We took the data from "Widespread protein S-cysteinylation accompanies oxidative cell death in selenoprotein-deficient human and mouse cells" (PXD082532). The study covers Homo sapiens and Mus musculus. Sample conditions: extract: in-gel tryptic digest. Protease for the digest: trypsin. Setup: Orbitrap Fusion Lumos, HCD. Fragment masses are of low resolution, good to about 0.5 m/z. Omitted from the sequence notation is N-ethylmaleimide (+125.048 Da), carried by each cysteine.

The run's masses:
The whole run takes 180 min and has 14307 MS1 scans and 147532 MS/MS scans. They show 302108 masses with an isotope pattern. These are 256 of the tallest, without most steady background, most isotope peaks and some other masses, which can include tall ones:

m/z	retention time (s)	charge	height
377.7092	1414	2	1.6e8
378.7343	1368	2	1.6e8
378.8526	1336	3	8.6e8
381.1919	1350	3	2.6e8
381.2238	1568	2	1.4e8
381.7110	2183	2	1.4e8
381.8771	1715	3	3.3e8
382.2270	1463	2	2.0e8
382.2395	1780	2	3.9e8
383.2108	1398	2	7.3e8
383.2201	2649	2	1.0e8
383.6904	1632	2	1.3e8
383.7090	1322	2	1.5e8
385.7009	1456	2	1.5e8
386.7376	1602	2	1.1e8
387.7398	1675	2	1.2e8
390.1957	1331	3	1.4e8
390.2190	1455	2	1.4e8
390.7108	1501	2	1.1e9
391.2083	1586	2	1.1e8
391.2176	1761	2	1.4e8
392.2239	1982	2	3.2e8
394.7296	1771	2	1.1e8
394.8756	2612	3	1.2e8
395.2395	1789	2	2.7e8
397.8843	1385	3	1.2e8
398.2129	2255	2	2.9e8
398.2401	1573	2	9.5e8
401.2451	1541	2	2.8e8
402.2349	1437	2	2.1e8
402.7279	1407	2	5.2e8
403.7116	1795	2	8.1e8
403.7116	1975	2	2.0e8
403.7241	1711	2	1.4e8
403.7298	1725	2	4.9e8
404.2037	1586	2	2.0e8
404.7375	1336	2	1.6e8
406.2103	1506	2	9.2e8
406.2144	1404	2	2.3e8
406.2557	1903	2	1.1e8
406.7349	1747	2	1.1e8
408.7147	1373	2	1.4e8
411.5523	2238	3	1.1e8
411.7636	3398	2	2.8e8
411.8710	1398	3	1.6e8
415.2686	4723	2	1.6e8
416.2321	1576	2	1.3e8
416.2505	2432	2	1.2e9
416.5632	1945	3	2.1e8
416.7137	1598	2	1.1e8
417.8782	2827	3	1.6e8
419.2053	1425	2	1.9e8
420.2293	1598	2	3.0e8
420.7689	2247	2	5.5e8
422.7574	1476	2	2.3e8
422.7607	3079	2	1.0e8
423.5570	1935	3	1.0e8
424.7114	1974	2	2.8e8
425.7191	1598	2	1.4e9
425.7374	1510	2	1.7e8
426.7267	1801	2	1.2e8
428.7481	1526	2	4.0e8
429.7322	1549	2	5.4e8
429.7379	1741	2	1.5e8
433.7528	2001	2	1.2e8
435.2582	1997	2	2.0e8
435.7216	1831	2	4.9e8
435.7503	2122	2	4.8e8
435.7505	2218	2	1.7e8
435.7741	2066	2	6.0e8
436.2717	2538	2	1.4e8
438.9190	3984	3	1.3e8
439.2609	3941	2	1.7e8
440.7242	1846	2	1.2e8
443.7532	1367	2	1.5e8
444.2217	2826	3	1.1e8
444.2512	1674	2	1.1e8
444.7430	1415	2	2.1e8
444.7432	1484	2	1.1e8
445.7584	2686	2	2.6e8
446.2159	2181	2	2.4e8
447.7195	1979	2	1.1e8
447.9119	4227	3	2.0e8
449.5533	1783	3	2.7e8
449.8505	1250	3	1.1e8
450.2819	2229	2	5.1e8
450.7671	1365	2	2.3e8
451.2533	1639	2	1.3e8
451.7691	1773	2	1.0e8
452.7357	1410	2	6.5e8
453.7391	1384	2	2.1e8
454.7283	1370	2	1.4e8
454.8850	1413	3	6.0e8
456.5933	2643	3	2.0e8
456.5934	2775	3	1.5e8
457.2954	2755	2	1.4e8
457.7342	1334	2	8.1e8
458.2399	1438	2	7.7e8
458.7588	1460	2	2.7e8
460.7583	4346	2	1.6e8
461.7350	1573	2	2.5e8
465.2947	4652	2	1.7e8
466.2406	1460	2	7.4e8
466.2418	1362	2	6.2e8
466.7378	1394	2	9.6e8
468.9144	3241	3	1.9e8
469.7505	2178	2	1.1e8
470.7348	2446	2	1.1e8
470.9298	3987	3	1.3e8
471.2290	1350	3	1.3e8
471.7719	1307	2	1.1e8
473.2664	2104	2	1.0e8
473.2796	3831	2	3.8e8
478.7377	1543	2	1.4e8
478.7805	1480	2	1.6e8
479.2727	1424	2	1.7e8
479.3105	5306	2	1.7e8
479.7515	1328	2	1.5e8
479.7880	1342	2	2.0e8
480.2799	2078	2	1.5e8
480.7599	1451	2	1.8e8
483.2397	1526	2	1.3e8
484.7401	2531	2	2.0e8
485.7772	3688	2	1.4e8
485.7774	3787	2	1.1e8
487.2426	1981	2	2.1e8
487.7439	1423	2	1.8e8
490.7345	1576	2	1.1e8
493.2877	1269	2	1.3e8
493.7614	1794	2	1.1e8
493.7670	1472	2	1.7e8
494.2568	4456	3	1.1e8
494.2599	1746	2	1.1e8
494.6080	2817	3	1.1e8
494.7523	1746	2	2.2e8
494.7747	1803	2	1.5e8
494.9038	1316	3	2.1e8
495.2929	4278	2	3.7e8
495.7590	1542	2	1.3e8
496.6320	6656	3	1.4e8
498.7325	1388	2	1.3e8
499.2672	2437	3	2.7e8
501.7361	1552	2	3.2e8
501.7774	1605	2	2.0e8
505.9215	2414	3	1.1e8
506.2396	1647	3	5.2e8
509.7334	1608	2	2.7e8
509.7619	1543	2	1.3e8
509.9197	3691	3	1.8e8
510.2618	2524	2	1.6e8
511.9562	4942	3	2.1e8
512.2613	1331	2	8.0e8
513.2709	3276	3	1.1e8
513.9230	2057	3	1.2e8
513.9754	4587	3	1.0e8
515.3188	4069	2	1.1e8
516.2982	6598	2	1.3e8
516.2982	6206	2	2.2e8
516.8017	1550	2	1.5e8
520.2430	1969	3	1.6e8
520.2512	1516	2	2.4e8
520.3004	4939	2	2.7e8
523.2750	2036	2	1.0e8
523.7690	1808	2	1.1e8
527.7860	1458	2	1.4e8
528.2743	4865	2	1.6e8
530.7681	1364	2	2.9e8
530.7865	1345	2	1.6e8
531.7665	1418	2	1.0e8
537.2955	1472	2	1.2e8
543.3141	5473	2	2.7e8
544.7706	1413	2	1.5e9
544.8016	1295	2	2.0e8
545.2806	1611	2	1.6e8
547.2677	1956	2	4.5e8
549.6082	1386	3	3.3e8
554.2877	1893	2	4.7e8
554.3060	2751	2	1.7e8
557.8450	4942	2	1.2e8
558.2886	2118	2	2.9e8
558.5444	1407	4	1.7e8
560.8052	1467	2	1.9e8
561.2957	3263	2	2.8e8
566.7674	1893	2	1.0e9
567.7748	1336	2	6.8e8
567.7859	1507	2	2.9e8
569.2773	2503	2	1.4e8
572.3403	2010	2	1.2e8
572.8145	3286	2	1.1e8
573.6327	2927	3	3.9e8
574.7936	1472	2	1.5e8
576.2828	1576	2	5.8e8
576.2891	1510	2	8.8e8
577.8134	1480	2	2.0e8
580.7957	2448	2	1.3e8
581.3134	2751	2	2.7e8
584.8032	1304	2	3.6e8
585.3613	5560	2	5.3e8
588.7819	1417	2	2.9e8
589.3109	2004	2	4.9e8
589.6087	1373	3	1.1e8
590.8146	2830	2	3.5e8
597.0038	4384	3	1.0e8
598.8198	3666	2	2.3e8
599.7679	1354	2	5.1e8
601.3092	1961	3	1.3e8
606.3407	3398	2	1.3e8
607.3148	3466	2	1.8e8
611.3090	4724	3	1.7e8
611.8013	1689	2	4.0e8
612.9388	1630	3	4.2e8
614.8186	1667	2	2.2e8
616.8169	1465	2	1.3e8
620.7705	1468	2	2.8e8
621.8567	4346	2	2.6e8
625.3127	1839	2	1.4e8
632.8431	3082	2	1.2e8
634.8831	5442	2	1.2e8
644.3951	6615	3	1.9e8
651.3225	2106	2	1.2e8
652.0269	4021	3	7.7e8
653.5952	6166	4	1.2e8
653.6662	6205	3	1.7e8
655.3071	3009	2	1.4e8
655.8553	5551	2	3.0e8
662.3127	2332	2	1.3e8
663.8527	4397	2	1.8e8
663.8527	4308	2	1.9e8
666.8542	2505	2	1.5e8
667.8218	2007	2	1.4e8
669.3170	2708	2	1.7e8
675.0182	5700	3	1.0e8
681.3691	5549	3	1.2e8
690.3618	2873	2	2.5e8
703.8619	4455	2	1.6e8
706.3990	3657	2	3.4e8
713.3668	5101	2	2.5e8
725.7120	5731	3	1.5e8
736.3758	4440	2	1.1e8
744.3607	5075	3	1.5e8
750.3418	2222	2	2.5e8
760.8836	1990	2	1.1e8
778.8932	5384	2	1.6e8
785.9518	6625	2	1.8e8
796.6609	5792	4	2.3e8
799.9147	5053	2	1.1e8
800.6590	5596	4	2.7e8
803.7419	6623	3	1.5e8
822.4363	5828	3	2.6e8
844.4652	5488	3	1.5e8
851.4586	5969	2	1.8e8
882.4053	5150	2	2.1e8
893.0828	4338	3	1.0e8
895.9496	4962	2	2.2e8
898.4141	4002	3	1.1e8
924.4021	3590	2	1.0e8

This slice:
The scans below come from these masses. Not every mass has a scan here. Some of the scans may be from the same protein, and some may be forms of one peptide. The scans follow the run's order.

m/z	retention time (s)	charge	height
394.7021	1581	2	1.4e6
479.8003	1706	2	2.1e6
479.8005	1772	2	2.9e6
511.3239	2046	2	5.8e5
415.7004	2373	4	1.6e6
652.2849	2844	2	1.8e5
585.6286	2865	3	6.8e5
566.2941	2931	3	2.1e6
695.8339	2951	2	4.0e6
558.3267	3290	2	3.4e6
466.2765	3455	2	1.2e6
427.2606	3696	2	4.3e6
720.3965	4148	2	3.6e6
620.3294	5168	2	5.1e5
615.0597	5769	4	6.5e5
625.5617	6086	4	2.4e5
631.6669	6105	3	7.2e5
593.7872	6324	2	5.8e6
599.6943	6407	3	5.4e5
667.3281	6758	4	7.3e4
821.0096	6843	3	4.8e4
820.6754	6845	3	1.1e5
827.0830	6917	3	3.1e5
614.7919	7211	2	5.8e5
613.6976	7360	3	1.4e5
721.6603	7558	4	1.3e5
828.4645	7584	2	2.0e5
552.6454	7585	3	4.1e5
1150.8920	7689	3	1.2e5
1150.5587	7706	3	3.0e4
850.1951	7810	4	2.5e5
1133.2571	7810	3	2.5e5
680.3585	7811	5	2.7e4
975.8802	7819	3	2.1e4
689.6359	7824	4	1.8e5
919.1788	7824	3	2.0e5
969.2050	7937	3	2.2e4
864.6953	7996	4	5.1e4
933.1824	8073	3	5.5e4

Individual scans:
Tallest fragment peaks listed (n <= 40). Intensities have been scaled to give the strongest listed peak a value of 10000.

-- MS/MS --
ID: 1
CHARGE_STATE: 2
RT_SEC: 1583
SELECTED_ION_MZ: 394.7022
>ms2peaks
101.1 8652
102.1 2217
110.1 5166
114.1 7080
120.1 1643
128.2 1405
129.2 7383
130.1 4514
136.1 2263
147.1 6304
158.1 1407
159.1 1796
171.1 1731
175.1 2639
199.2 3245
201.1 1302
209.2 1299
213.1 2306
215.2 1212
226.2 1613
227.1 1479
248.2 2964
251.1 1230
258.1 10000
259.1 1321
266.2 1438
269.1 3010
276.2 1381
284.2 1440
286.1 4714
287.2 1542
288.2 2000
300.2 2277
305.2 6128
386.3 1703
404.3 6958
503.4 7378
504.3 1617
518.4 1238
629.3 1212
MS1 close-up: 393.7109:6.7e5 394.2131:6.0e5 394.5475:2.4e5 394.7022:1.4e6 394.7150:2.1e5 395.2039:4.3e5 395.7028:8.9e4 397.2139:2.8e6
Ions assigned:
147.1  y1
248.2  y2
305.2  y3
404.3  y4
503.4  y5
286.1  b2
129.2  y1-18
258.1  a2
504.3  y5 13C
Likeliest peptide: GCVVGTK
How sure: high

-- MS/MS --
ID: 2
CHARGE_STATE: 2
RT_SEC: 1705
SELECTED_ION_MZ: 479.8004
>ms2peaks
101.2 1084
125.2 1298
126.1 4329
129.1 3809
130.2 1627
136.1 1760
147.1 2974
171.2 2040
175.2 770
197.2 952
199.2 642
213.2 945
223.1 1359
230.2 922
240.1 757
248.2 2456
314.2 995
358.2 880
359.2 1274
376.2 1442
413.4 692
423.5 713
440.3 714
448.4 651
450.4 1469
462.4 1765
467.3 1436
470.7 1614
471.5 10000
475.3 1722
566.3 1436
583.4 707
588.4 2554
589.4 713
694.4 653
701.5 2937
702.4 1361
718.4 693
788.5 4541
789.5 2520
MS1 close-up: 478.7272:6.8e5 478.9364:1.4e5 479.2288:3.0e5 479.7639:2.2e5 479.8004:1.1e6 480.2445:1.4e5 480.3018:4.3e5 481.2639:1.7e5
Ions assigned:
147.1  y1
248.2  y2
376.2  y3
475.3  y4
588.4  y5
701.5  y6
788.5  y7
171.2  b1
583.4  b5
129.1  y1-18
358.2  y3-18
359.2  y3-17
240.1  b2-18
467.3  b4-17
566.3  b5-17
694.4  b6-17
230.2  a2 or y2-18
470.7  prec-18^2
589.4  y5 13C
702.4  y6 13C
789.5  y7 13C
Likeliest peptide: (ac)-KSLLVQTK
How sure: fairly high

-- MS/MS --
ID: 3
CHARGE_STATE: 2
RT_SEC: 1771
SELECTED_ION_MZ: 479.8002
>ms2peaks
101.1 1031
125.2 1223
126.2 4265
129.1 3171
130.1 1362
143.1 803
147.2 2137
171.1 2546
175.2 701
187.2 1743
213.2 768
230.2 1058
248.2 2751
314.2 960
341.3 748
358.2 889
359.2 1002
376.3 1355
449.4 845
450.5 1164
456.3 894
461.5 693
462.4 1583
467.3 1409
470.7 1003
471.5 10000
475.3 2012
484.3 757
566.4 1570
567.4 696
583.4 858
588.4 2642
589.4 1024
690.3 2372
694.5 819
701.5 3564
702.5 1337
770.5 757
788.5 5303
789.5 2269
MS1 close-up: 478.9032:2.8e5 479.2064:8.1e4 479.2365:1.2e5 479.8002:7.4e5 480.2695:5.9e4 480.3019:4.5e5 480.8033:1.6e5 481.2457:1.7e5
Same precursor as scan 2. Recurring here: that scan's b5, y1, y2, y3, y4, y5, y6 and y7.
Ions assigned:
147.2  y1
248.2  y2
376.3  y3
475.3  y4
588.4  y5
701.5  y6
788.5  y7
171.1  b1
484.3  b4
583.4  b5
129.1  y1-18
358.2  y3-18
359.2  y3-17
770.5  y7-18
467.3  b4-17
566.4  b5-17
694.5  b6-17
143.1  a1
456.3  a4
230.2  a2 or y2-18
470.7  prec-18^2
567.4  b5-17 13C
589.4  y5 13C
702.5  y6 13C
789.5  y7 13C
Likeliest peptide: (ac)-KSLLVQTK
How sure: fairly high

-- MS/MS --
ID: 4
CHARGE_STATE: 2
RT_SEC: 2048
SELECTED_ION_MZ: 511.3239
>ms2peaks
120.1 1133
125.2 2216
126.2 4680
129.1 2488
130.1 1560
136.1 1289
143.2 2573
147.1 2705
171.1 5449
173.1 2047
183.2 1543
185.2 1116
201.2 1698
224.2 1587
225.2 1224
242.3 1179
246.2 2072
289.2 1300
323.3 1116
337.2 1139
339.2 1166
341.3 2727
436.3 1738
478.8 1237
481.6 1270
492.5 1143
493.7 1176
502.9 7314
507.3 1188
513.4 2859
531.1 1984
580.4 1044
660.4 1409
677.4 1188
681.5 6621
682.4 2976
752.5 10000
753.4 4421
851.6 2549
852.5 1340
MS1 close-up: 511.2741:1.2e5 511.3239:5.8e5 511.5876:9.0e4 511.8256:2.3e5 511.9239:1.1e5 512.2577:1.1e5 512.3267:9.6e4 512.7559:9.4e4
Ions assigned:
147.1  y1
246.2  y2
513.4  y5
681.5  y7
752.5  y8
851.6  y9
171.1  b1
341.3  b3
677.4  b7
129.1  y1-18
323.3  b3-18
660.4  b7-17
143.2  a1
242.3  a2
682.4  y7 13C
753.4  y8 13C
852.5  y9 13C
Likeliest peptide: (ac)-KVAPAPAVVK
How sure: fairly high

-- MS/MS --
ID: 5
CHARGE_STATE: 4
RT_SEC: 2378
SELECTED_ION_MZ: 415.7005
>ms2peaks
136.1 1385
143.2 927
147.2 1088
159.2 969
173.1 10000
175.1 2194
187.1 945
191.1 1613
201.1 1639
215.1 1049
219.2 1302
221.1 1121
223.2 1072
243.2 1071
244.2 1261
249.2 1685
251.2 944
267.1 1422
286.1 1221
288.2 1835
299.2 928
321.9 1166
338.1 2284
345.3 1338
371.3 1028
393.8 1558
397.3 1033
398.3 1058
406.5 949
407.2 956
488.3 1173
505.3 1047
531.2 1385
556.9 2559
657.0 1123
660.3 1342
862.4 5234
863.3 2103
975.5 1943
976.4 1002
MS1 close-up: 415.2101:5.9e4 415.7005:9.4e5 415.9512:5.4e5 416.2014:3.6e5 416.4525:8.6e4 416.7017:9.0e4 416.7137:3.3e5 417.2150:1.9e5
Ions assigned:
175.1  y1
531.2  y3
660.3  y4
862.4  y6
975.5  y7
488.3  y7^2
556.9  y8^2
657.0  y10^2
201.1  b2
173.1  a2
863.3  y6 13C
976.4  y7 13C
Likeliest peptide: TVFAEHISDECKR
How sure: high

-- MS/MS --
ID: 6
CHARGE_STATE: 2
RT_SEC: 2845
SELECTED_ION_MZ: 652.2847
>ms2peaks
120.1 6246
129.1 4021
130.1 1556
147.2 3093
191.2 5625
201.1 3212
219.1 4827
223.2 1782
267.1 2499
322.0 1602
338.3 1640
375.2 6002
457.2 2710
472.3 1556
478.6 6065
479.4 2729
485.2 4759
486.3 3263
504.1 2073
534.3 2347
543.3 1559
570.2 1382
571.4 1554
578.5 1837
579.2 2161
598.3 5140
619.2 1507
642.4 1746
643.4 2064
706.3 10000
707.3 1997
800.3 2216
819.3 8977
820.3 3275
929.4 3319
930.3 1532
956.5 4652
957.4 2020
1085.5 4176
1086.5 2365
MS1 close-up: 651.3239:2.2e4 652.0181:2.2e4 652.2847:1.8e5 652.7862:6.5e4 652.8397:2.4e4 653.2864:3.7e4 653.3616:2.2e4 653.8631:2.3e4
Ions assigned:
147.2  y1
375.2  y2
504.1  y3
619.2  y4
706.3  y5
819.3  y6
956.5  y7
478.6  y7^2
1085.5  y8
543.3  y8^2
219.1  b2
485.2  b4
598.3  b5
800.3  b7
929.4  b8
129.1  y1-18
534.3  y8-18^2
201.1  b2-18
191.2  a2
457.2  a4
579.2  b9^2 or y9^2
643.4  prec-18^2
707.3  y5 13C
820.3  y6 13C
930.3  b8 13C
957.4  y7 13C
1086.5  y8 13C
Likeliest peptide: FAEHISDECK
How sure: high

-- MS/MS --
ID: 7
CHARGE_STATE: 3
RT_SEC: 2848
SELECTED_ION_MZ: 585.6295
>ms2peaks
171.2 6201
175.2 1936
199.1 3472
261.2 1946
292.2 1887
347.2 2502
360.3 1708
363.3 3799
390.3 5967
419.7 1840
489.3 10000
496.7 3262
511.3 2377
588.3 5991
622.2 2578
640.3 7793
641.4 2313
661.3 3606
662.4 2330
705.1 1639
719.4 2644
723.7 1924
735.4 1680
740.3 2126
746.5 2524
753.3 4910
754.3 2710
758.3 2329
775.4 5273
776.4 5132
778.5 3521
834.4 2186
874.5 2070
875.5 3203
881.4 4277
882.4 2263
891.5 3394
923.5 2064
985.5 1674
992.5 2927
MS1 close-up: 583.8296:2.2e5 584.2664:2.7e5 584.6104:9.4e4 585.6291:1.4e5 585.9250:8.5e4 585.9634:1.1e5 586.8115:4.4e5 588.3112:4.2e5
Ions assigned:
347.2  y3
661.3  y7
775.4  y8
874.5  y9
511.3  b4
640.3  b5
753.3  b6
881.4  b7
705.1  b13^2
740.3  b14^2
985.5  y10-17
622.2  b5-18
735.4  b6-18
641.4  b5 13C
754.3  b6 13C
882.4  b7 13C
Likeliest peptide: (ac)-AHLM(ox)EIQVNGGTVAEK
How sure: fairly high

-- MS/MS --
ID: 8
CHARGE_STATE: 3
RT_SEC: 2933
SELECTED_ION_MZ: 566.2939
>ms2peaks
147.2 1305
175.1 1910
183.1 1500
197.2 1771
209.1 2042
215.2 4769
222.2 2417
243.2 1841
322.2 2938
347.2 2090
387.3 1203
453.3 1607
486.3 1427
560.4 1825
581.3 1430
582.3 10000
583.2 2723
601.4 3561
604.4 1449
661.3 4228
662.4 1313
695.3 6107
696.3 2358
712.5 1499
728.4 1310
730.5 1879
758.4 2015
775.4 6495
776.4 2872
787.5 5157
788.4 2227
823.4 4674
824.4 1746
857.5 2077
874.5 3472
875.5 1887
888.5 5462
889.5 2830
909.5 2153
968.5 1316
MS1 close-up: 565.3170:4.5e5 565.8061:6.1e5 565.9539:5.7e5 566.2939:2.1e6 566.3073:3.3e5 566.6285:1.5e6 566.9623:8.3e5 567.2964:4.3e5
Compared with scan 7, this peptide measures about 58.01 Da lighter. Shared peaks include that scan's y3, y7, y8 and y9. Shifted by that mass: that scan's b4 to 453.3, b5 to 582.3, b6 to 695.3, b7 to 823.4.
Ions assigned:
147.2  y1
347.2  y3
604.4  y6
661.3  y7
775.4  y8
874.5  y9
209.1  b2
322.2  b3
453.3  b4
582.3  b5
695.3  b6
823.4  b7
758.4  y8-17
857.5  y9-17
560.4  prec-18^3
583.2  b5 13C
662.4  y7 13C
696.3  b6 13C
776.4  y8 13C
824.4  b7 13C
875.5  y9 13C
Likeliest peptide: AHLMEIQVNGGTVAEK
How sure: high

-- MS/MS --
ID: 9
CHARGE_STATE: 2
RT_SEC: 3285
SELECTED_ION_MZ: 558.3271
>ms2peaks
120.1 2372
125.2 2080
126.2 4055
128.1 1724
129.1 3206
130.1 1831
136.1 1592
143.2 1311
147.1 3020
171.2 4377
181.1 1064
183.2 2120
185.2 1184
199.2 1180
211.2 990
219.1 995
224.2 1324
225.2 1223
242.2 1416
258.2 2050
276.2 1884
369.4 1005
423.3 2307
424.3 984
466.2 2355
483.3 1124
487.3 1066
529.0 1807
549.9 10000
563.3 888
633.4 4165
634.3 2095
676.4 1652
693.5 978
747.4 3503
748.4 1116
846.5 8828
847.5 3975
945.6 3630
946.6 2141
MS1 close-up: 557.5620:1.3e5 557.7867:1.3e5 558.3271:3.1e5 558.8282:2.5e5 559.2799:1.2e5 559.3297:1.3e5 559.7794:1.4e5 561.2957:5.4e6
Ions assigned:
147.1  y1
276.2  y2
423.3  y3
633.4  y5
747.4  y6
846.5  y7
945.6  y8
171.2  b1
369.4  b3
483.3  b4
693.5  b6
129.1  y1-18
258.2  y2-18
466.2  b4-17
563.3  b5-17
676.4  b6-17
143.2  a1
242.2  a2
120.1  Imm-F
634.3  y5 13C
748.4  y6 13C
847.5  y7 13C
946.6  y8 13C
Likeliest peptide: (ac)-KVVNPLFEK
How sure: fairly high

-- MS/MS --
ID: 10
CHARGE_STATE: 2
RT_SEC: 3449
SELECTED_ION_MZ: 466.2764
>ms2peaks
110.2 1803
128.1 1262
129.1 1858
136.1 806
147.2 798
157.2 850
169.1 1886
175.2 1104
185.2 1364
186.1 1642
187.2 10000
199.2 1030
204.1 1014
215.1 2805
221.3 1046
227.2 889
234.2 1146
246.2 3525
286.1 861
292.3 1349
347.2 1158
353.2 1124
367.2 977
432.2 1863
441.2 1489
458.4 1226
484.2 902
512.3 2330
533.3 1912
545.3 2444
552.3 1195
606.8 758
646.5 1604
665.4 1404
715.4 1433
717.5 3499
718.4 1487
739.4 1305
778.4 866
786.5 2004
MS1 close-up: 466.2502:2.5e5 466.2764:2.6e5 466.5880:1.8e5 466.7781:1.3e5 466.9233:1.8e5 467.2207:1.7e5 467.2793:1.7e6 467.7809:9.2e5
Ions assigned:
147.2  y1
234.2  y2
347.2  y3
533.3  y5
646.5  y6
717.5  y7
215.1  b2
286.1  b3
129.1  y1-18
187.2  a2
718.4  y7 13C
Likeliest peptide: DVALSVLSK
How sure: fairly high

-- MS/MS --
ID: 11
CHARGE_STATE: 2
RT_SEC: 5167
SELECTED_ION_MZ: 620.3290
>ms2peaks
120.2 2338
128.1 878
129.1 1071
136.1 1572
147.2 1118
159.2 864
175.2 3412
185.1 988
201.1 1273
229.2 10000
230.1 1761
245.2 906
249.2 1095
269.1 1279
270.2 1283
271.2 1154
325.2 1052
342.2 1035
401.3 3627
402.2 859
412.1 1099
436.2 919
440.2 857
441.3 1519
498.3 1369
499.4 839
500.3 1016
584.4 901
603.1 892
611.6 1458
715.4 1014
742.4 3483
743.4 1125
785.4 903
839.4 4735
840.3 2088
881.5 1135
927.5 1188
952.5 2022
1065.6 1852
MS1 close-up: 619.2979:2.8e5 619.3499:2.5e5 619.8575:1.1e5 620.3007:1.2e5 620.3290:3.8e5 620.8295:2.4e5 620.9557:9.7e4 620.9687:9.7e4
Ions assigned:
175.2  y1
401.3  y3
742.4  y6
342.2  b2
498.3  b3
839.4  b6
952.5  b7
1065.6  b8
270.2  y2-18
881.5  y7-17
325.2  b2-17
201.1  a1
611.6  prec-18^2
402.2  y3 13C
743.4  y6 13C
840.3  b6 13C
Likeliest peptide: CLRPEDILR
How sure: high

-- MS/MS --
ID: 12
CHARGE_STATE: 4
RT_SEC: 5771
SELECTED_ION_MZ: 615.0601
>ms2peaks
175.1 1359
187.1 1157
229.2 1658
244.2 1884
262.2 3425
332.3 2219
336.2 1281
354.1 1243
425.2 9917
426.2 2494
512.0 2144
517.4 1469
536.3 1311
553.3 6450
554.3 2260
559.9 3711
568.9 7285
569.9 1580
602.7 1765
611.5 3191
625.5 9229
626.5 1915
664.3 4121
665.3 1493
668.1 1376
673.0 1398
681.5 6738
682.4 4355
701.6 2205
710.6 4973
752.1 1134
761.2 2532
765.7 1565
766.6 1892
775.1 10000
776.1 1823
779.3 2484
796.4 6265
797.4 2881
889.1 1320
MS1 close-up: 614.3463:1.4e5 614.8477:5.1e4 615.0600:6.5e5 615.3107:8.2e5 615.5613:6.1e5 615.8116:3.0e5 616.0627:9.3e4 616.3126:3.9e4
Ions assigned:
175.1  y1
262.2  y2
553.3  y4
796.4  y6
354.1  b3
512.0  b9^2
568.9  b10^2
625.5  b11^2
710.6  b13^2
775.1  b14^2
889.1  b16^2
244.2  y2-18
536.3  y4-17
664.3  y5-17
779.3  y6-17
336.2  b3-18
559.9  b10-18^2
701.6  b13-18^2
425.2  y3 or b4
554.3  y4 13C
665.3  y5-17 13C
797.4  y6 13C
Likeliest peptide: ESHATLVFHNLLGEIDQQYSR
How sure: high

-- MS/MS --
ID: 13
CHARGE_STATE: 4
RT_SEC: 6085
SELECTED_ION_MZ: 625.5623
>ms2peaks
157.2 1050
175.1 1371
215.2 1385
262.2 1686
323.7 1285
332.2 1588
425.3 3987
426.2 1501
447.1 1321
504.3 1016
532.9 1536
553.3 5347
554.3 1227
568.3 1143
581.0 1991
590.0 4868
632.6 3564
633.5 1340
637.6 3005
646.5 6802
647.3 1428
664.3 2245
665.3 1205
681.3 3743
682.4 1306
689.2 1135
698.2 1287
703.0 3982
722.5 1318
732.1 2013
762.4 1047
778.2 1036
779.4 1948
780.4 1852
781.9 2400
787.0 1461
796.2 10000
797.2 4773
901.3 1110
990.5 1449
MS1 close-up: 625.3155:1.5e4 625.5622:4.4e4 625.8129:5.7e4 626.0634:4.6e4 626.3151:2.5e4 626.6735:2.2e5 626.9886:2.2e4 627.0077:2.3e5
Ions assigned:
175.1  y1
262.2  y2
425.3  y3
553.3  y4
568.3  b5
532.9  b9^2
590.0  b10^2
646.5  b11^2
703.0  b12^2
157.2  y1-18
664.3  y5-17
762.4  b7-18
581.0  b10-18^2
722.5  b13-18^2
681.3  y5 or b6
787.0  y13^2 or b14-18^2
796.2  b14^2 or y6
426.2  y3 13C
554.3  y4 13C
665.3  y5-17 13C
Likeliest peptide: (ac)-ESHATLVFHNLLGEIDQQYSR
How sure: very low

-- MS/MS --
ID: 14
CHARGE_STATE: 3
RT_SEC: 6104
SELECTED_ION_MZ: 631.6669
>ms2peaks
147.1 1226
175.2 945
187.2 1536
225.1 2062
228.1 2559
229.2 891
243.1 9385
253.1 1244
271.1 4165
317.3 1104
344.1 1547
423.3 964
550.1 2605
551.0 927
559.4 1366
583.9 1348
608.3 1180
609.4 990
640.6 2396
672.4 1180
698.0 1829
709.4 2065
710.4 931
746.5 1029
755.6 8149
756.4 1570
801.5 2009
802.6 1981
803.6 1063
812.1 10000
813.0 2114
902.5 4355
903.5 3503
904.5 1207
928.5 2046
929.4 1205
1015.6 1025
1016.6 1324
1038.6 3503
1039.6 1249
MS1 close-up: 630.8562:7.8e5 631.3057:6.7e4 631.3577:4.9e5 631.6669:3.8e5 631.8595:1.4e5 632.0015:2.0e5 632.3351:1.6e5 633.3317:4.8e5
Ions assigned:
147.1  y1
423.3  y3
608.3  y5
709.4  y6
1038.6  y9
640.6  y11^2
698.0  y12^2
755.6  y13^2
812.1  y14^2
271.1  b2
746.5  y13-18^2
253.1  b2-18
243.1  a2
583.9  y10^2 or b10-18^2
710.4  y6 13C
1039.6  y9 13C
Likeliest peptide: (ac)-DLLDDLKSELTGKFEK
How sure: low

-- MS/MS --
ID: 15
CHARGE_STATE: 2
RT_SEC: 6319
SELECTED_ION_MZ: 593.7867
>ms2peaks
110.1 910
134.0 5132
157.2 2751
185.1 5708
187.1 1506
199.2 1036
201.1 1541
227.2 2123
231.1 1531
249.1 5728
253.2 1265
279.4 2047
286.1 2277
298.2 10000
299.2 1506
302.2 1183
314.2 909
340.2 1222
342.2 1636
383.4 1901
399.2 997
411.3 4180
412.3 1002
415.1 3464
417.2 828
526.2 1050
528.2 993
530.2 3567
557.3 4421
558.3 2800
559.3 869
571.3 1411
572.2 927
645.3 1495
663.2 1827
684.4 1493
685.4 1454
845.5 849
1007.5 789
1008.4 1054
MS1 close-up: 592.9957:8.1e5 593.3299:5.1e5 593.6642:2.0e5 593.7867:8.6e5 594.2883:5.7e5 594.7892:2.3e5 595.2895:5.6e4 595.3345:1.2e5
Ions assigned:
134.0  y1
249.1  y2
663.2  y5
185.1  b2
298.2  b3
411.3  b4
231.1  y2-18
417.2  y4-18
645.3  y5-18
157.2  a2
383.4  a4
412.3  b4 13C
Likeliest peptide: ALLLLCGEDD
How sure: high

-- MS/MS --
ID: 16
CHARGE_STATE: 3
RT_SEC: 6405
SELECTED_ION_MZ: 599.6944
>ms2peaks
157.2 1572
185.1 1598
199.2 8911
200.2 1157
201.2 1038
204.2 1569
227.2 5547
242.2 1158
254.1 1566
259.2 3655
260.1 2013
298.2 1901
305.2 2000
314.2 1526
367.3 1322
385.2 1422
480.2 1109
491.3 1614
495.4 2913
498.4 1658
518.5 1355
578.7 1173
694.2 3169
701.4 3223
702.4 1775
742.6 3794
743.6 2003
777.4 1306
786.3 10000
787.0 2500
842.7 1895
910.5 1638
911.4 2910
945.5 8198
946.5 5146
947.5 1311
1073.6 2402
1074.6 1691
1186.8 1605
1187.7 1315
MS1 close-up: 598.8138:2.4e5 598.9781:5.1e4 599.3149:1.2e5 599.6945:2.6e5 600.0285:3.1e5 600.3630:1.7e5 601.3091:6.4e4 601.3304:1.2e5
Ions assigned:
204.2  y2
305.2  y3
491.3  y4
701.4  y6
945.5  y8
1073.6  y9
1186.8  y10
694.2  y12^2
742.6  y13^2
495.4  y13^3
786.3  y14^2
842.7  y15^2
227.2  b2
314.2  b3
498.4  b5
480.2  b5-18
199.2  a2
777.4  y14-17^2 or y14-18^2
702.4  y6 13C
946.5  y8 13C
1074.6  y9 13C
1187.7  y10 13C
Likeliest peptide: LLSPSILKPFPLWTGK
How sure: high

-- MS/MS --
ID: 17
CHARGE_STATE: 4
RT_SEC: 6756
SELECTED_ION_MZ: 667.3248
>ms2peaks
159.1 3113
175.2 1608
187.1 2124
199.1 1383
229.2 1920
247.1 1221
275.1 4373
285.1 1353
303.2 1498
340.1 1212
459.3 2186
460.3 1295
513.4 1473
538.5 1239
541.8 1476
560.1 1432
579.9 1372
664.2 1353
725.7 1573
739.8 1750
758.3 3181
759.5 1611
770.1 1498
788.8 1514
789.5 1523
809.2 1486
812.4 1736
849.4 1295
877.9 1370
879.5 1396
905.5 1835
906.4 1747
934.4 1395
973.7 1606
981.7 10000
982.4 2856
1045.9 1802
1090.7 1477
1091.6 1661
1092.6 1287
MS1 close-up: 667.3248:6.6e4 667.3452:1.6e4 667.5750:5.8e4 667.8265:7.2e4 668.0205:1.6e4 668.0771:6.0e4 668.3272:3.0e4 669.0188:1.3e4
Ions assigned:
175.2  y1
459.3  y4
758.3  y6
905.5  y7
1091.6  y8
541.8  y12^3
981.7  y15^2
1045.9  y16^2
770.1  y18^3
303.2  b2
285.1  b2-18
275.1  a2
788.8  y19^3 or b13^2
159.1  Imm-W
759.5  y6 13C
1092.6  y8 13C
Likeliest peptide: (ac)-IFGESEPEIHEQHWFWIGLNR
How sure: medium

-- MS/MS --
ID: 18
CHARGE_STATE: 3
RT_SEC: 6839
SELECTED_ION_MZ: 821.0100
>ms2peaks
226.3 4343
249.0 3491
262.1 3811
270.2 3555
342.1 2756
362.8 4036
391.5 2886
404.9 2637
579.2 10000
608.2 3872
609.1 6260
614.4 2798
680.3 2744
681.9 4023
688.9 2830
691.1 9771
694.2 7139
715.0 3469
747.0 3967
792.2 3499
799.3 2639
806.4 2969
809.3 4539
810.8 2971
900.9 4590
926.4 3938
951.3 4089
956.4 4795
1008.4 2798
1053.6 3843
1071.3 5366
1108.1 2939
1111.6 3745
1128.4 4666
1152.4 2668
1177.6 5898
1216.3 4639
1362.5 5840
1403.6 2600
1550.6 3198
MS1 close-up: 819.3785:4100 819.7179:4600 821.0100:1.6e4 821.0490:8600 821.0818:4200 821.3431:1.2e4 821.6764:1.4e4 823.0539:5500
Ions assigned:
262.1  y2
579.2  y5
694.2  y6
809.3  y7
1071.3  y9
1128.4  y10
608.2  y11^2
1362.5  y12
681.9  y12^2
810.8  y14-18^2
614.4  b10-18^2
680.3  a6
Likeliest peptide: NEGFFLNYLFSGM(ox)DDDGMESR isolated at M+1
How sure: fairly high

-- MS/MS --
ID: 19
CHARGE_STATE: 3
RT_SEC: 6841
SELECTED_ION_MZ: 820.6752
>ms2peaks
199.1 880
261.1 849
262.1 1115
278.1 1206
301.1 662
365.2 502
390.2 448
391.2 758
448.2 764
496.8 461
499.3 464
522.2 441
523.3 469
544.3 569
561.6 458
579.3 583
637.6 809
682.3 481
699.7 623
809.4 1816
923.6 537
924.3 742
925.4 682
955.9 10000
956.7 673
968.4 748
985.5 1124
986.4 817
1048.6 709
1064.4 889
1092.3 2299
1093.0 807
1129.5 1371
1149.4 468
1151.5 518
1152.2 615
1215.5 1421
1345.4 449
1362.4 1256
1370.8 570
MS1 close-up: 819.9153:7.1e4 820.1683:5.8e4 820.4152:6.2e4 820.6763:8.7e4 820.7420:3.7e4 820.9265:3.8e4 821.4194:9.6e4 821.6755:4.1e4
Ions assigned:
262.1  y2
391.2  y3
522.2  y4
579.3  y5
809.4  y7
924.3  y8
1215.5  y11
1362.4  y12
301.1  b3
448.2  b4
985.5  b8
1345.4  y12-17
968.4  b8-17
986.4  b8 13C
Likeliest peptide: NEGFFLNYLFSGM(ox)DDDGMESR
How sure: high

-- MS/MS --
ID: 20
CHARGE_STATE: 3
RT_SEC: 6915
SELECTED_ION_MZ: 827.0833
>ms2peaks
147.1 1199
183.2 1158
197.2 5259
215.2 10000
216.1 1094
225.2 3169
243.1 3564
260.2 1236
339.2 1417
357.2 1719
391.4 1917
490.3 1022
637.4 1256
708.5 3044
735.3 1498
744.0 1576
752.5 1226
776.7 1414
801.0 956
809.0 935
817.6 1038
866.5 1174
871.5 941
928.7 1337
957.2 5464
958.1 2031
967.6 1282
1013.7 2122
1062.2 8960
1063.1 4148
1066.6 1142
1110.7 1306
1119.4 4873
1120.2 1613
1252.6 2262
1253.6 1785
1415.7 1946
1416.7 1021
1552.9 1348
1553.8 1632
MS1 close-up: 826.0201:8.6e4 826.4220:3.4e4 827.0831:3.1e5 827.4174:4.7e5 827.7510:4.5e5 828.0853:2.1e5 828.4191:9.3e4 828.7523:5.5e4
Ions assigned:
147.1  y1
260.2  y2
391.4  y3
490.3  y4
637.4  y5
752.5  y6
866.5  y7
967.6  y8
1066.6  y9
1252.6  y11
1415.7  y12
708.5  y12^2
1552.9  y13
776.7  y13^2
928.7  y16^2
957.2  y17^2
1013.7  y18^2
1062.2  y19^2
1119.4  y20^2
243.1  b2
357.2  b3
1110.7  b20^2
735.3  y6-17
817.6  y14-18^2
225.2  b2-18
339.2  b3-18
215.2  a2
1253.6  y11 13C
1416.7  y12 13C
Likeliest peptide: (ac)-SINPLGGFVHYGEVTNDFVMLK
How sure: medium

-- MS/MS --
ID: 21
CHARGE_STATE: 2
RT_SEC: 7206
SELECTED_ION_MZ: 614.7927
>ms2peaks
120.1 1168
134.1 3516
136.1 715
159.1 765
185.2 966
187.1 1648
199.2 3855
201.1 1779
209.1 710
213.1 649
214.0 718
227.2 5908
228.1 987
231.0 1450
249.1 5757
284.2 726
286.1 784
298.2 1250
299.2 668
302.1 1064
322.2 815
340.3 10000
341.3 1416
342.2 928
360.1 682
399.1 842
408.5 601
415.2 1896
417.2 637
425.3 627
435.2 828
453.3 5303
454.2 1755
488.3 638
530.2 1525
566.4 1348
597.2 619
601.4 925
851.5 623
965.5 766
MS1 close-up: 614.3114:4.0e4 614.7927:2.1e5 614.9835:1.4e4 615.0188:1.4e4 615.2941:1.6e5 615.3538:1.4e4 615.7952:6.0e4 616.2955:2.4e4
Compared with scan 15, the neutral mass is about 42.01 Da heavier. Recurring here: scan 15's y1 and y2. Moved by the same mass: that scan's b2 to 227.2, b3 to 340.3, b4 to 453.3.
Ions assigned:
134.1  y1
249.1  y2
227.2  b2
340.3  b3
453.3  b4
566.4  b5
851.5  b7
231.0  y2-18
360.1  y3-18
417.2  y4-18
209.1  b2-18
322.2  b3-18
199.2  a2
425.3  a4
435.2  y4 or b4-18
454.2  b4 13C
Likeliest peptide: (ac)-ALLLLCGEDD
How sure: fairly high

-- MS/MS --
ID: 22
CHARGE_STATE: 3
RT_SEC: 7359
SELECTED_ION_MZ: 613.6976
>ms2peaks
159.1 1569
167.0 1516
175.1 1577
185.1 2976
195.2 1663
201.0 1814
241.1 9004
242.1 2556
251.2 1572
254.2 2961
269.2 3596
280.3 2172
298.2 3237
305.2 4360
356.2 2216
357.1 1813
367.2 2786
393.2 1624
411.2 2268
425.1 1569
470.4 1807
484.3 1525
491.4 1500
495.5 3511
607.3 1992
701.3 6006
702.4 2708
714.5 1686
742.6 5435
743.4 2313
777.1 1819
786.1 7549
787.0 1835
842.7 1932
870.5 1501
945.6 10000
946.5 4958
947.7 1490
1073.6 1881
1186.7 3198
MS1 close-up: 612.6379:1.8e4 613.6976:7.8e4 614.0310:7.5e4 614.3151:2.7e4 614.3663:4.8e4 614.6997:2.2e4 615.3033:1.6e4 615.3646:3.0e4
Compared with scan 16, the neutral mass is about 42.01 Da heavier. The peaks in common include scan 16's y6, y8, y9, y10, y13^2, y13^3, y14^2 and y15^2. Shifted by that mass: scan 16's b2 to 269.2, b3 to 356.2.
Ions assigned:
305.2  y3
491.4  y4
701.3  y6
945.6  y8
1073.6  y9
1186.7  y10
742.6  y13^2
495.5  y13^3
786.1  y14^2
842.7  y15^2
269.2  b2
356.2  b3
777.1  y14-18^2
251.2  b2-18
241.1  a2
159.1  Imm-W
702.4  y6 13C
946.5  y8 13C
Likeliest peptide: (ac)-LLSPSILKPFPLWTGK
How sure: fairly high

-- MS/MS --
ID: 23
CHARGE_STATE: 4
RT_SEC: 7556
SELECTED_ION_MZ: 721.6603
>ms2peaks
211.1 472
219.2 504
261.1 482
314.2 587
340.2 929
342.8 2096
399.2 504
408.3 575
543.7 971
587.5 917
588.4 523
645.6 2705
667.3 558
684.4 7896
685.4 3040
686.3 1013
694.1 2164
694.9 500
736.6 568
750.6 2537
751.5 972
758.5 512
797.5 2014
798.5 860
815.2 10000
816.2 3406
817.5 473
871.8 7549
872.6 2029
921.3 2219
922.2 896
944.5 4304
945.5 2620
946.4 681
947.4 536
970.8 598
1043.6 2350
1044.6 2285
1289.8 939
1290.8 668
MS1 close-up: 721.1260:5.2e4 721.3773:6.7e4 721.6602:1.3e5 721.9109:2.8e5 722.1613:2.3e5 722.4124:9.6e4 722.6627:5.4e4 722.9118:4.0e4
Ions assigned:
684.4  y5
342.8  y5^2
797.5  y6
399.2  y6^2
944.5  y7
1043.6  y8
1289.8  b12
645.6  b12^2
694.1  b13^2
750.6  b14^2
815.2  b15^2
543.7  b15^3
871.8  b16^2
921.3  b17^2
970.8  b18^2
667.3  y5-17
685.4  y5 13C
798.5  y6 13C
945.5  y7 13C
1290.8  b12 13C
Likeliest peptide: KAQLVVIAHDVDPIELVVFLPALCR
How sure: fairly high

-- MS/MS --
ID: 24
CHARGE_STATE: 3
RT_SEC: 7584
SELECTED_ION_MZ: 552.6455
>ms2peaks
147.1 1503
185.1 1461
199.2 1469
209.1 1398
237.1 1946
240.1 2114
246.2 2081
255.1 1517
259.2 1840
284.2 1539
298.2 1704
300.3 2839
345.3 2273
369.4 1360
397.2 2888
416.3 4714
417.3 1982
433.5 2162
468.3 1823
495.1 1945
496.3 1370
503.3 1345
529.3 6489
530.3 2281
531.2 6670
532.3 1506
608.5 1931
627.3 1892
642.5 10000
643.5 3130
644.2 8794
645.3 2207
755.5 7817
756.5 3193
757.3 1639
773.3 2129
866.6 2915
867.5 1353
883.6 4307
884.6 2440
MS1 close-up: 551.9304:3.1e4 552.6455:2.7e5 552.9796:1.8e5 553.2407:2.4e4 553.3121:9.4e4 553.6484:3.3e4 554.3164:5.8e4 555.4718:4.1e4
Ions assigned:
147.1  y1
246.2  y2
345.3  y3
416.3  y4
529.3  y5
642.5  y6
883.6  y8
531.2  b5
644.2  b6
773.3  b7
866.6  y8-17
255.1  b2-18
627.3  b6-17
755.5  y7 or b14^2
530.3  y5 13C
532.3  b5 13C
643.5  y6 13C
645.3  b6 13C
867.5  y8-17 13C
884.6  y8 13C
Likeliest peptide: (ac)-ETSGNLEQLLLAVVK
How sure: fairly high

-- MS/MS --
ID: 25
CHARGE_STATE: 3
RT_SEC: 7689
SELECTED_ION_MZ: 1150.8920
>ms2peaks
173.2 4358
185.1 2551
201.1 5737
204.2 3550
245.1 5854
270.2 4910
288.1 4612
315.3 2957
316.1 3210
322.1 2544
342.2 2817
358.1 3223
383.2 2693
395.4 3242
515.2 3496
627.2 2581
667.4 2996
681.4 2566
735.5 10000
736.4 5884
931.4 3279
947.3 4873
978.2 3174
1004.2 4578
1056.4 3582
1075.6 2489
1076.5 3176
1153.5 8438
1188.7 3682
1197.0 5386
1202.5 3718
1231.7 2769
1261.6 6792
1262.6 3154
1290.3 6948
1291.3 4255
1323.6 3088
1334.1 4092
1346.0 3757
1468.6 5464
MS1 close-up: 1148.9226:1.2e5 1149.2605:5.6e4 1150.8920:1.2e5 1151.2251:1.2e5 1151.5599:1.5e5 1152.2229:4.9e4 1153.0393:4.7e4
Ions assigned:
395.4  y3
735.5  y6
947.3  y8
1075.6  y9
1261.6  y11
1153.5  y19^2
1197.0  y20^2
1346.0  y22^2
1468.6  y24^2
201.1  b2
288.1  b3
515.2  b5
270.2  b3-18
383.2  b4-18
173.2  a2
736.4  y6 13C
1262.6  y11 13C
Likeliest peptide: SLSLNPFLWSPFESLCEIGEKPDPDQTFK isolated at M+1
How sure: fairly high

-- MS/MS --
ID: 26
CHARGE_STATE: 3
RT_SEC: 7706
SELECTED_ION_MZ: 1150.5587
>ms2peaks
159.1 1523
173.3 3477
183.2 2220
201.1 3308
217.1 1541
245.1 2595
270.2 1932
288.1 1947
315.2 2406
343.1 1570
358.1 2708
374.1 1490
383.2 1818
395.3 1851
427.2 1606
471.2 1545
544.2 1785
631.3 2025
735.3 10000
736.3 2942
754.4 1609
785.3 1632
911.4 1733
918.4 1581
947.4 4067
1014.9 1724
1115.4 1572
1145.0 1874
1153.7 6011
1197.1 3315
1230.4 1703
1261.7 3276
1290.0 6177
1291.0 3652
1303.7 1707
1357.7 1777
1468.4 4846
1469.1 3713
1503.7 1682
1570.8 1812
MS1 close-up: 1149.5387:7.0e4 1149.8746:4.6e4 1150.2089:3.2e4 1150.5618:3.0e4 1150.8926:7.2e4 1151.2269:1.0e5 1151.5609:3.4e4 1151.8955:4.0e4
Ions assigned:
395.3  y3
735.3  y6
947.4  y8
1261.7  y11
631.3  y11^2
1503.7  y13
1290.0  y21^2
1468.4  y24^2
201.1  b2
288.1  b3
1357.7  y12-17
270.2  b3-18
383.2  b4-18
173.3  a2
159.1  Imm-W
736.3  y6 13C
Likeliest peptide: SLSLNPFLWSPFESLCEIGEKPDPDQTFK
How sure: fairly high

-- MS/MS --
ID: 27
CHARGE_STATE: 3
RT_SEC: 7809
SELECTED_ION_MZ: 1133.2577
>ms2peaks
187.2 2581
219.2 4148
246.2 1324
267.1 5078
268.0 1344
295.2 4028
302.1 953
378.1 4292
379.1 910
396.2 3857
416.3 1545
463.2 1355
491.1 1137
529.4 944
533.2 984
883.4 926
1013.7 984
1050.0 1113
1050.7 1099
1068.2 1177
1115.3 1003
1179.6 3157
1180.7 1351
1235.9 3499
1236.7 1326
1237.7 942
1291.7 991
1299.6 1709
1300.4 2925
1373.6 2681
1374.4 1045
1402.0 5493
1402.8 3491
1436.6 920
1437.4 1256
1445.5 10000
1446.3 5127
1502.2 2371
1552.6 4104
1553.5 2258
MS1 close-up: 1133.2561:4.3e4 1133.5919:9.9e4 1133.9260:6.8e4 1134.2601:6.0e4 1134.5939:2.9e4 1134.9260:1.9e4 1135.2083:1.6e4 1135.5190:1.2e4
Compared with scan 24, the neutral mass is about 1741.84 Da heavier. Recurring here: scan 24's y2, y4 and y5.
Ions assigned:
246.2  y2
416.3  y4
529.4  y5
1050.0  y19^2
1179.6  y21^2
1235.9  y22^2
1373.6  y24^2
1402.0  y25^2
1445.5  y26^2
1502.2  y27^2
1552.6  y28^2
295.2  b2
396.2  b3
1299.6  b11
267.1  a2
378.1  b3-18 or y7^2
Likeliest peptide: YMTISGFQIEETIDRETSGNLEQLLLAVVK
How sure: fairly high

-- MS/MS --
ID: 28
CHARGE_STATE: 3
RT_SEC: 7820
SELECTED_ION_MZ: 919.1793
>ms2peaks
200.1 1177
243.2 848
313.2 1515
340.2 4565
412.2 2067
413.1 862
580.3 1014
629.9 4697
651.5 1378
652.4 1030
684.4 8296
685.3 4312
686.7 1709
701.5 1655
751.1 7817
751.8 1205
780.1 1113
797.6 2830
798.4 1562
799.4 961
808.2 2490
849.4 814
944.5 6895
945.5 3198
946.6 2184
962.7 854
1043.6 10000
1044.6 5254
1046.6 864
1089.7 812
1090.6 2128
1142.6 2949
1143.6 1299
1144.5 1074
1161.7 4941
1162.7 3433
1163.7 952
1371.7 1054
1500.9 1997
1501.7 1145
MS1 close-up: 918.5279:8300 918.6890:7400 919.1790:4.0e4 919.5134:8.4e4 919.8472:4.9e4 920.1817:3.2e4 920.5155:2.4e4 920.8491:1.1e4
Compared with scan 23, the neutral mass is about 128.10 Da lighter. Recurring here: that scan's y5, y6, y7 and y8. Moved by the same mass, divided by the ion's charge: scan 23's b12 to 1161.7 (b11 here), b13^2 to 629.9 (b12^2 here), b14^2 to 686.7 (b13^2 here), b15^2 to 751.1 (b14^2 here).
Ions assigned:
684.4  y5
797.6  y6
944.5  y7
1043.6  y8
1142.6  y9
962.7  y16^2
200.1  b2
313.2  b3
412.2  b4
1046.6  b10
1161.7  b11
629.9  b12^2
1371.7  b13
686.7  b13^2
1500.9  b14
751.1  b14^2
685.3  y5 13C
798.4  y6 13C
945.5  y7 13C
1044.6  y8 13C
1143.6  y9 13C
1162.7  b11 13C
1501.7  b14 13C
Likeliest peptide: AQLVVIAHDVDPIELVVFLPALCR
How sure: high

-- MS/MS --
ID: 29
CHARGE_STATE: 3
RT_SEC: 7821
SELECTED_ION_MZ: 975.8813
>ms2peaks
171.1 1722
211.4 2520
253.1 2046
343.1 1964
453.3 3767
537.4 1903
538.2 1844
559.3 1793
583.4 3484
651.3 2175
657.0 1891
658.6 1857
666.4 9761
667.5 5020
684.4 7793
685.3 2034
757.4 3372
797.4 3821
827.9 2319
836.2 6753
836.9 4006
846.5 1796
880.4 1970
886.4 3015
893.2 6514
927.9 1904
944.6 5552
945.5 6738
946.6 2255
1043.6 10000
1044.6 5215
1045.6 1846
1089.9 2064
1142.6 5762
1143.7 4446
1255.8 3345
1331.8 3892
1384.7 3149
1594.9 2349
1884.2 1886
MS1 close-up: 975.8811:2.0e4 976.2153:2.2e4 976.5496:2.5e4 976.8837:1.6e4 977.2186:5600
Ions assigned:
684.4  y5
797.4  y6
944.6  y7
1043.6  y8
1142.6  y9
1255.8  y10
1384.7  y11
1594.9  y13
171.1  b1
559.3  b10^2
1331.8  b12
666.4  b12^2
836.2  b15^2
846.5  y14-18^2
685.3  y5 13C
1044.6  y8 13C
1143.7  y9 13C
Likeliest peptide: (ac)-KAQLVVIAHDVDPIELVVFLPALCR
How sure: very low

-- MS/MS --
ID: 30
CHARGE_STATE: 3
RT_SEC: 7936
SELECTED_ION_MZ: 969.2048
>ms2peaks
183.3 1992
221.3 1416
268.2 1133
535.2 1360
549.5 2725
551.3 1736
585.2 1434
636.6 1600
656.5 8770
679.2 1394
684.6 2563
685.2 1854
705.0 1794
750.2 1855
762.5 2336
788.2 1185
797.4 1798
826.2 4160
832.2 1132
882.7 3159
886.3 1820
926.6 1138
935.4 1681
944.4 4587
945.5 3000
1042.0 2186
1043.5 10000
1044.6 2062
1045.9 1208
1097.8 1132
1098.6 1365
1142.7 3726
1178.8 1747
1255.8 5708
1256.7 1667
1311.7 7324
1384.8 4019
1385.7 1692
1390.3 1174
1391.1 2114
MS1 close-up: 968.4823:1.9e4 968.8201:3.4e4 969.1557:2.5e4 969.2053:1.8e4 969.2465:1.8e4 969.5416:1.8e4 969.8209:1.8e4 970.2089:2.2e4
Relative to scan 23, the neutral mass is about 21.98 Da heavier. Shared peaks include scan 23's y6, y7 and y8. Shifted by that mass, divided by the ion's charge: scan 23's b12 to 1311.7, b12^2 to 656.5, b13^2 to 705.0, b15^2 to 826.2, b15^3 to 551.3.
Ions assigned:
797.4  y6
944.4  y7
1043.5  y8
1142.7  y9
1255.8  y10
1384.8  y11
1042.0  y17^2
221.3  b4^2
549.5  b10^2
1311.7  b12
656.5  b12^2
705.0  b13^2
826.2  b15^2
551.3  b15^3
882.7  b16^2
926.6  y7-18 or y24^3
945.5  y7 13C
1044.6  y8 13C
1256.7  y10 13C
1385.7  y11 13C
Likeliest peptide: KAQLVVIAHDVDPIELVVFLPALCR, carrying a sodium ion in place of a proton (+21.982 Da) at an undetermined site
How sure: fairly high

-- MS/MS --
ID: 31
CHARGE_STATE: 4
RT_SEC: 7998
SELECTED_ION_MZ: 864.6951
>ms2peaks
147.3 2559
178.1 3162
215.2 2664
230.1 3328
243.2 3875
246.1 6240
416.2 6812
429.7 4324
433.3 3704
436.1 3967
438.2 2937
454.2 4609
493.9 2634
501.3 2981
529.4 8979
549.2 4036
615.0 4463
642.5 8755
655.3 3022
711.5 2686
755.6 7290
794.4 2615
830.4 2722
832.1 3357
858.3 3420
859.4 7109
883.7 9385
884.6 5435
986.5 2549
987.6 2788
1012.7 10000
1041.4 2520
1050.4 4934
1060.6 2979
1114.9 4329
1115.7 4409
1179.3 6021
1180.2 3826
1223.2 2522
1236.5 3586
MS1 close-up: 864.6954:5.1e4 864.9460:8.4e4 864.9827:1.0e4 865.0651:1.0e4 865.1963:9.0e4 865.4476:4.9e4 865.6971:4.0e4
Relative to scan 27, this peptide measures about 58.00 Da heavier. Recurring here: that scan's y2, y4, y5, y19^2 and y21^2. Moved by the same mass: that scan's b3 to 454.2.
Ions assigned:
147.3  y1
246.1  y2
416.2  y4
529.4  y5
642.5  y6
755.6  y7
883.7  y8
1012.7  y9
1050.4  y19^2
1114.9  y20^2
1179.3  y21^2
454.2  b3
711.5  b6
858.3  b7
493.9  b8^2
549.2  b4-18
178.1  a1
830.4  a7
986.5  b8 or b16^2
1041.4  y19-18^2 or y19-17^2
884.6  y8 13C
Likeliest peptide: (ac)-YM(ox)TISGFQIEETIDRETSGNLEQLLLAVVK
How sure: fairly high

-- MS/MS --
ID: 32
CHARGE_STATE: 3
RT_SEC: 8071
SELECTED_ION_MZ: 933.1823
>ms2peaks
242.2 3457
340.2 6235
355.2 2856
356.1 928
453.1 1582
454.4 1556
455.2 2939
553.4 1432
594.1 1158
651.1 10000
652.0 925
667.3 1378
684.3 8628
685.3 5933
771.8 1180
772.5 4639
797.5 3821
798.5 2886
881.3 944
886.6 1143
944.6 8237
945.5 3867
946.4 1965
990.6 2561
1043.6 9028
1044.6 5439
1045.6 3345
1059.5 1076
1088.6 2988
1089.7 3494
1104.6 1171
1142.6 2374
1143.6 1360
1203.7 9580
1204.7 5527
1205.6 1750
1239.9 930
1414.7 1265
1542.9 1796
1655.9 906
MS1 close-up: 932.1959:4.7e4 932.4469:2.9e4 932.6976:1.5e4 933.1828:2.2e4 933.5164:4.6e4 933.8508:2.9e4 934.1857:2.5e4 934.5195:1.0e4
Against scan 28, the neutral mass is about 42.01 Da heavier. The peaks in common include scan 28's y5, y6, y7, y8 and y9. Moved by the same mass: that scan's b2 to 242.2, b3 to 355.2, b4 to 454.4, b10 to 1088.6, b11 to 1203.7.
Ions assigned:
684.3  y5
797.5  y6
944.6  y7
1043.6  y8
1142.6  y9
242.2  b2
355.2  b3
454.4  b4
553.4  b5
1088.6  b10
1203.7  b11
651.1  b12^2
1542.9  b14
771.8  b14^2
1655.9  b15
667.3  y5-17
356.1  b3 13C
945.5  y7 13C
1044.6  y8 13C
1143.6  y9 13C
1204.7  b11 13C
Likeliest peptide: (ac)-AQLVVIAHDVDPIELVVFLPALCR
How sure: medium

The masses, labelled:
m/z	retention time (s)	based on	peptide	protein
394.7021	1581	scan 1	GCVVGTK	RPL3
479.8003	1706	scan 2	(ac)-KSLLVQTK	RPL3
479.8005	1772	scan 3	(ac)-KSLLVQTK	RPL3
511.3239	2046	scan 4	(ac)-KVAPAPAVVK	RPL7A
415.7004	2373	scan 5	TVFAEHISDECKR	RPL3
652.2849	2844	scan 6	FAEHISDECK	RPL3
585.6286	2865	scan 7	(ac)-AHLM(ox)EIQVNGGTVAEK	RPL3
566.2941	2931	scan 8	AHLMEIQVNGGTVAEK	RPL3
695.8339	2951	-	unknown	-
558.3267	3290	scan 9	(ac)-KVVNPLFEK	RPL7A
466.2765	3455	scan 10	DVALSVLSK	CDC27
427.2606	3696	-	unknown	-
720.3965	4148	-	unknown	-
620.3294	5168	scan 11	CLRPEDILR	POLR1A
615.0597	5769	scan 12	ESHATLVFHNLLGEIDQQYSR	STAT3
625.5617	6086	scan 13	(ac)-ESHATLVFHNLLGEIDQQYSR (only a guess)	STAT3, if the peptide is right
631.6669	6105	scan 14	(ac)-DLLDDLKSELTGKFEK (uncertain)	ANXA5, if the peptide is right
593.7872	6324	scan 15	ALLLLCGEDD	ANXA5
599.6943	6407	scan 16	LLSPSILKPFPLWTGK	POLR1A
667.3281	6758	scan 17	(ac)-IFGESEPEIHEQHWFWIGLNR (uncertain)	MRC2, if the peptide is right
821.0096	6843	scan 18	NEGFFLNYLFSGM(ox)DDDGMESR isolated at M+1	POLR1A
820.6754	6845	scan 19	NEGFFLNYLFSGM(ox)DDDGMESR	POLR1A
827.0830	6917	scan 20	(ac)-SINPLGGFVHYGEVTNDFVMLK (uncertain)	RPL3, if the peptide is right
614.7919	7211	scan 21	(ac)-ALLLLCGEDD	ANXA5
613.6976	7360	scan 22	(ac)-LLSPSILKPFPLWTGK	POLR1A
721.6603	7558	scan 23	KAQLVVIAHDVDPIELVVFLPALCR	RPL7A
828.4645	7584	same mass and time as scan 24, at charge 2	(ac)-ETSGNLEQLLLAVVK	ANXA5
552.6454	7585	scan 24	(ac)-ETSGNLEQLLLAVVK	ANXA5
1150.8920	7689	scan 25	SLSLNPFLWSPFESLCEIGEKPDPDQTFK isolated at M+1	CDC27
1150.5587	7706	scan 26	SLSLNPFLWSPFESLCEIGEKPDPDQTFK	CDC27
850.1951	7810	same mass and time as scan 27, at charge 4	YMTISGFQIEETIDRETSGNLEQLLLAVVK	ANXA5
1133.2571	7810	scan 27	YMTISGFQIEETIDRETSGNLEQLLLAVVK	ANXA5
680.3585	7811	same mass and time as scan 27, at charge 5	YMTISGFQIEETIDRETSGNLEQLLLAVVK	ANXA5
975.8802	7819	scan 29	(ac)-KAQLVVIAHDVDPIELVVFLPALCR (only a guess)	RPL7A, if the peptide is right
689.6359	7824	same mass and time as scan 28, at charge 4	AQLVVIAHDVDPIELVVFLPALCR	RPL7A
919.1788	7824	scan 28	AQLVVIAHDVDPIELVVFLPALCR	RPL7A
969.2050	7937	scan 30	KAQLVVIAHDVDPIELVVFLPALCR plus a sodium ion in place of a proton (+21.982 Da), site not determined	RPL7A
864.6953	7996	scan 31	(ac)-YM(ox)TISGFQIEETIDRETSGNLEQLLLAVVK	ANXA5
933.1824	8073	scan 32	(ac)-AQLVVIAHDVDPIELVVFLPALCR (uncertain)	RPL7A, if the peptide is right

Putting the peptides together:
- Scans 1, 2, 3, 5, 6, 7 and 8: 5 peptides of Large ribosomal subunit protein uL3 (RPL3, P39023, Homo sapiens). These scans cover residues 104-116, 178-193, 335-341 and 349-356 of its 403 residues. Scan 20 may belong here too.
- Scans 4, 9, 23, 28 and 30: 4 peptides of Large ribosomal subunit protein eL8 (RPL7A, P62424, Homo sapiens). These scans cover residues 11-20, 26-34 and 151-175 of its 266 residues. Scans 29 and 32 may belong here too.
- Scans 10, 25 and 26: 2 peptides of Cell division cycle protein 27 homolog (CDC27, P30260, Homo sapiens). These scans cover residues 141-169 and 549-557 of its 824 residues.
- Scans 11, 16, 18, 19 and 22: 3 peptides of DNA-directed RNA polymerase I subunit RPA1 (POLR1A, O95602, Homo sapiens). These scans cover residues 271-291, 670-685 and 1332-1340 of its 1720 residues.
- Scans 15, 21, 24, 27 and 31: 3 peptides of Annexin A5 (ANXA5, P08758, Homo sapiens). These scans cover residues 213-242 and 311-320 of its 320 residues. Scan 14 may belong here too.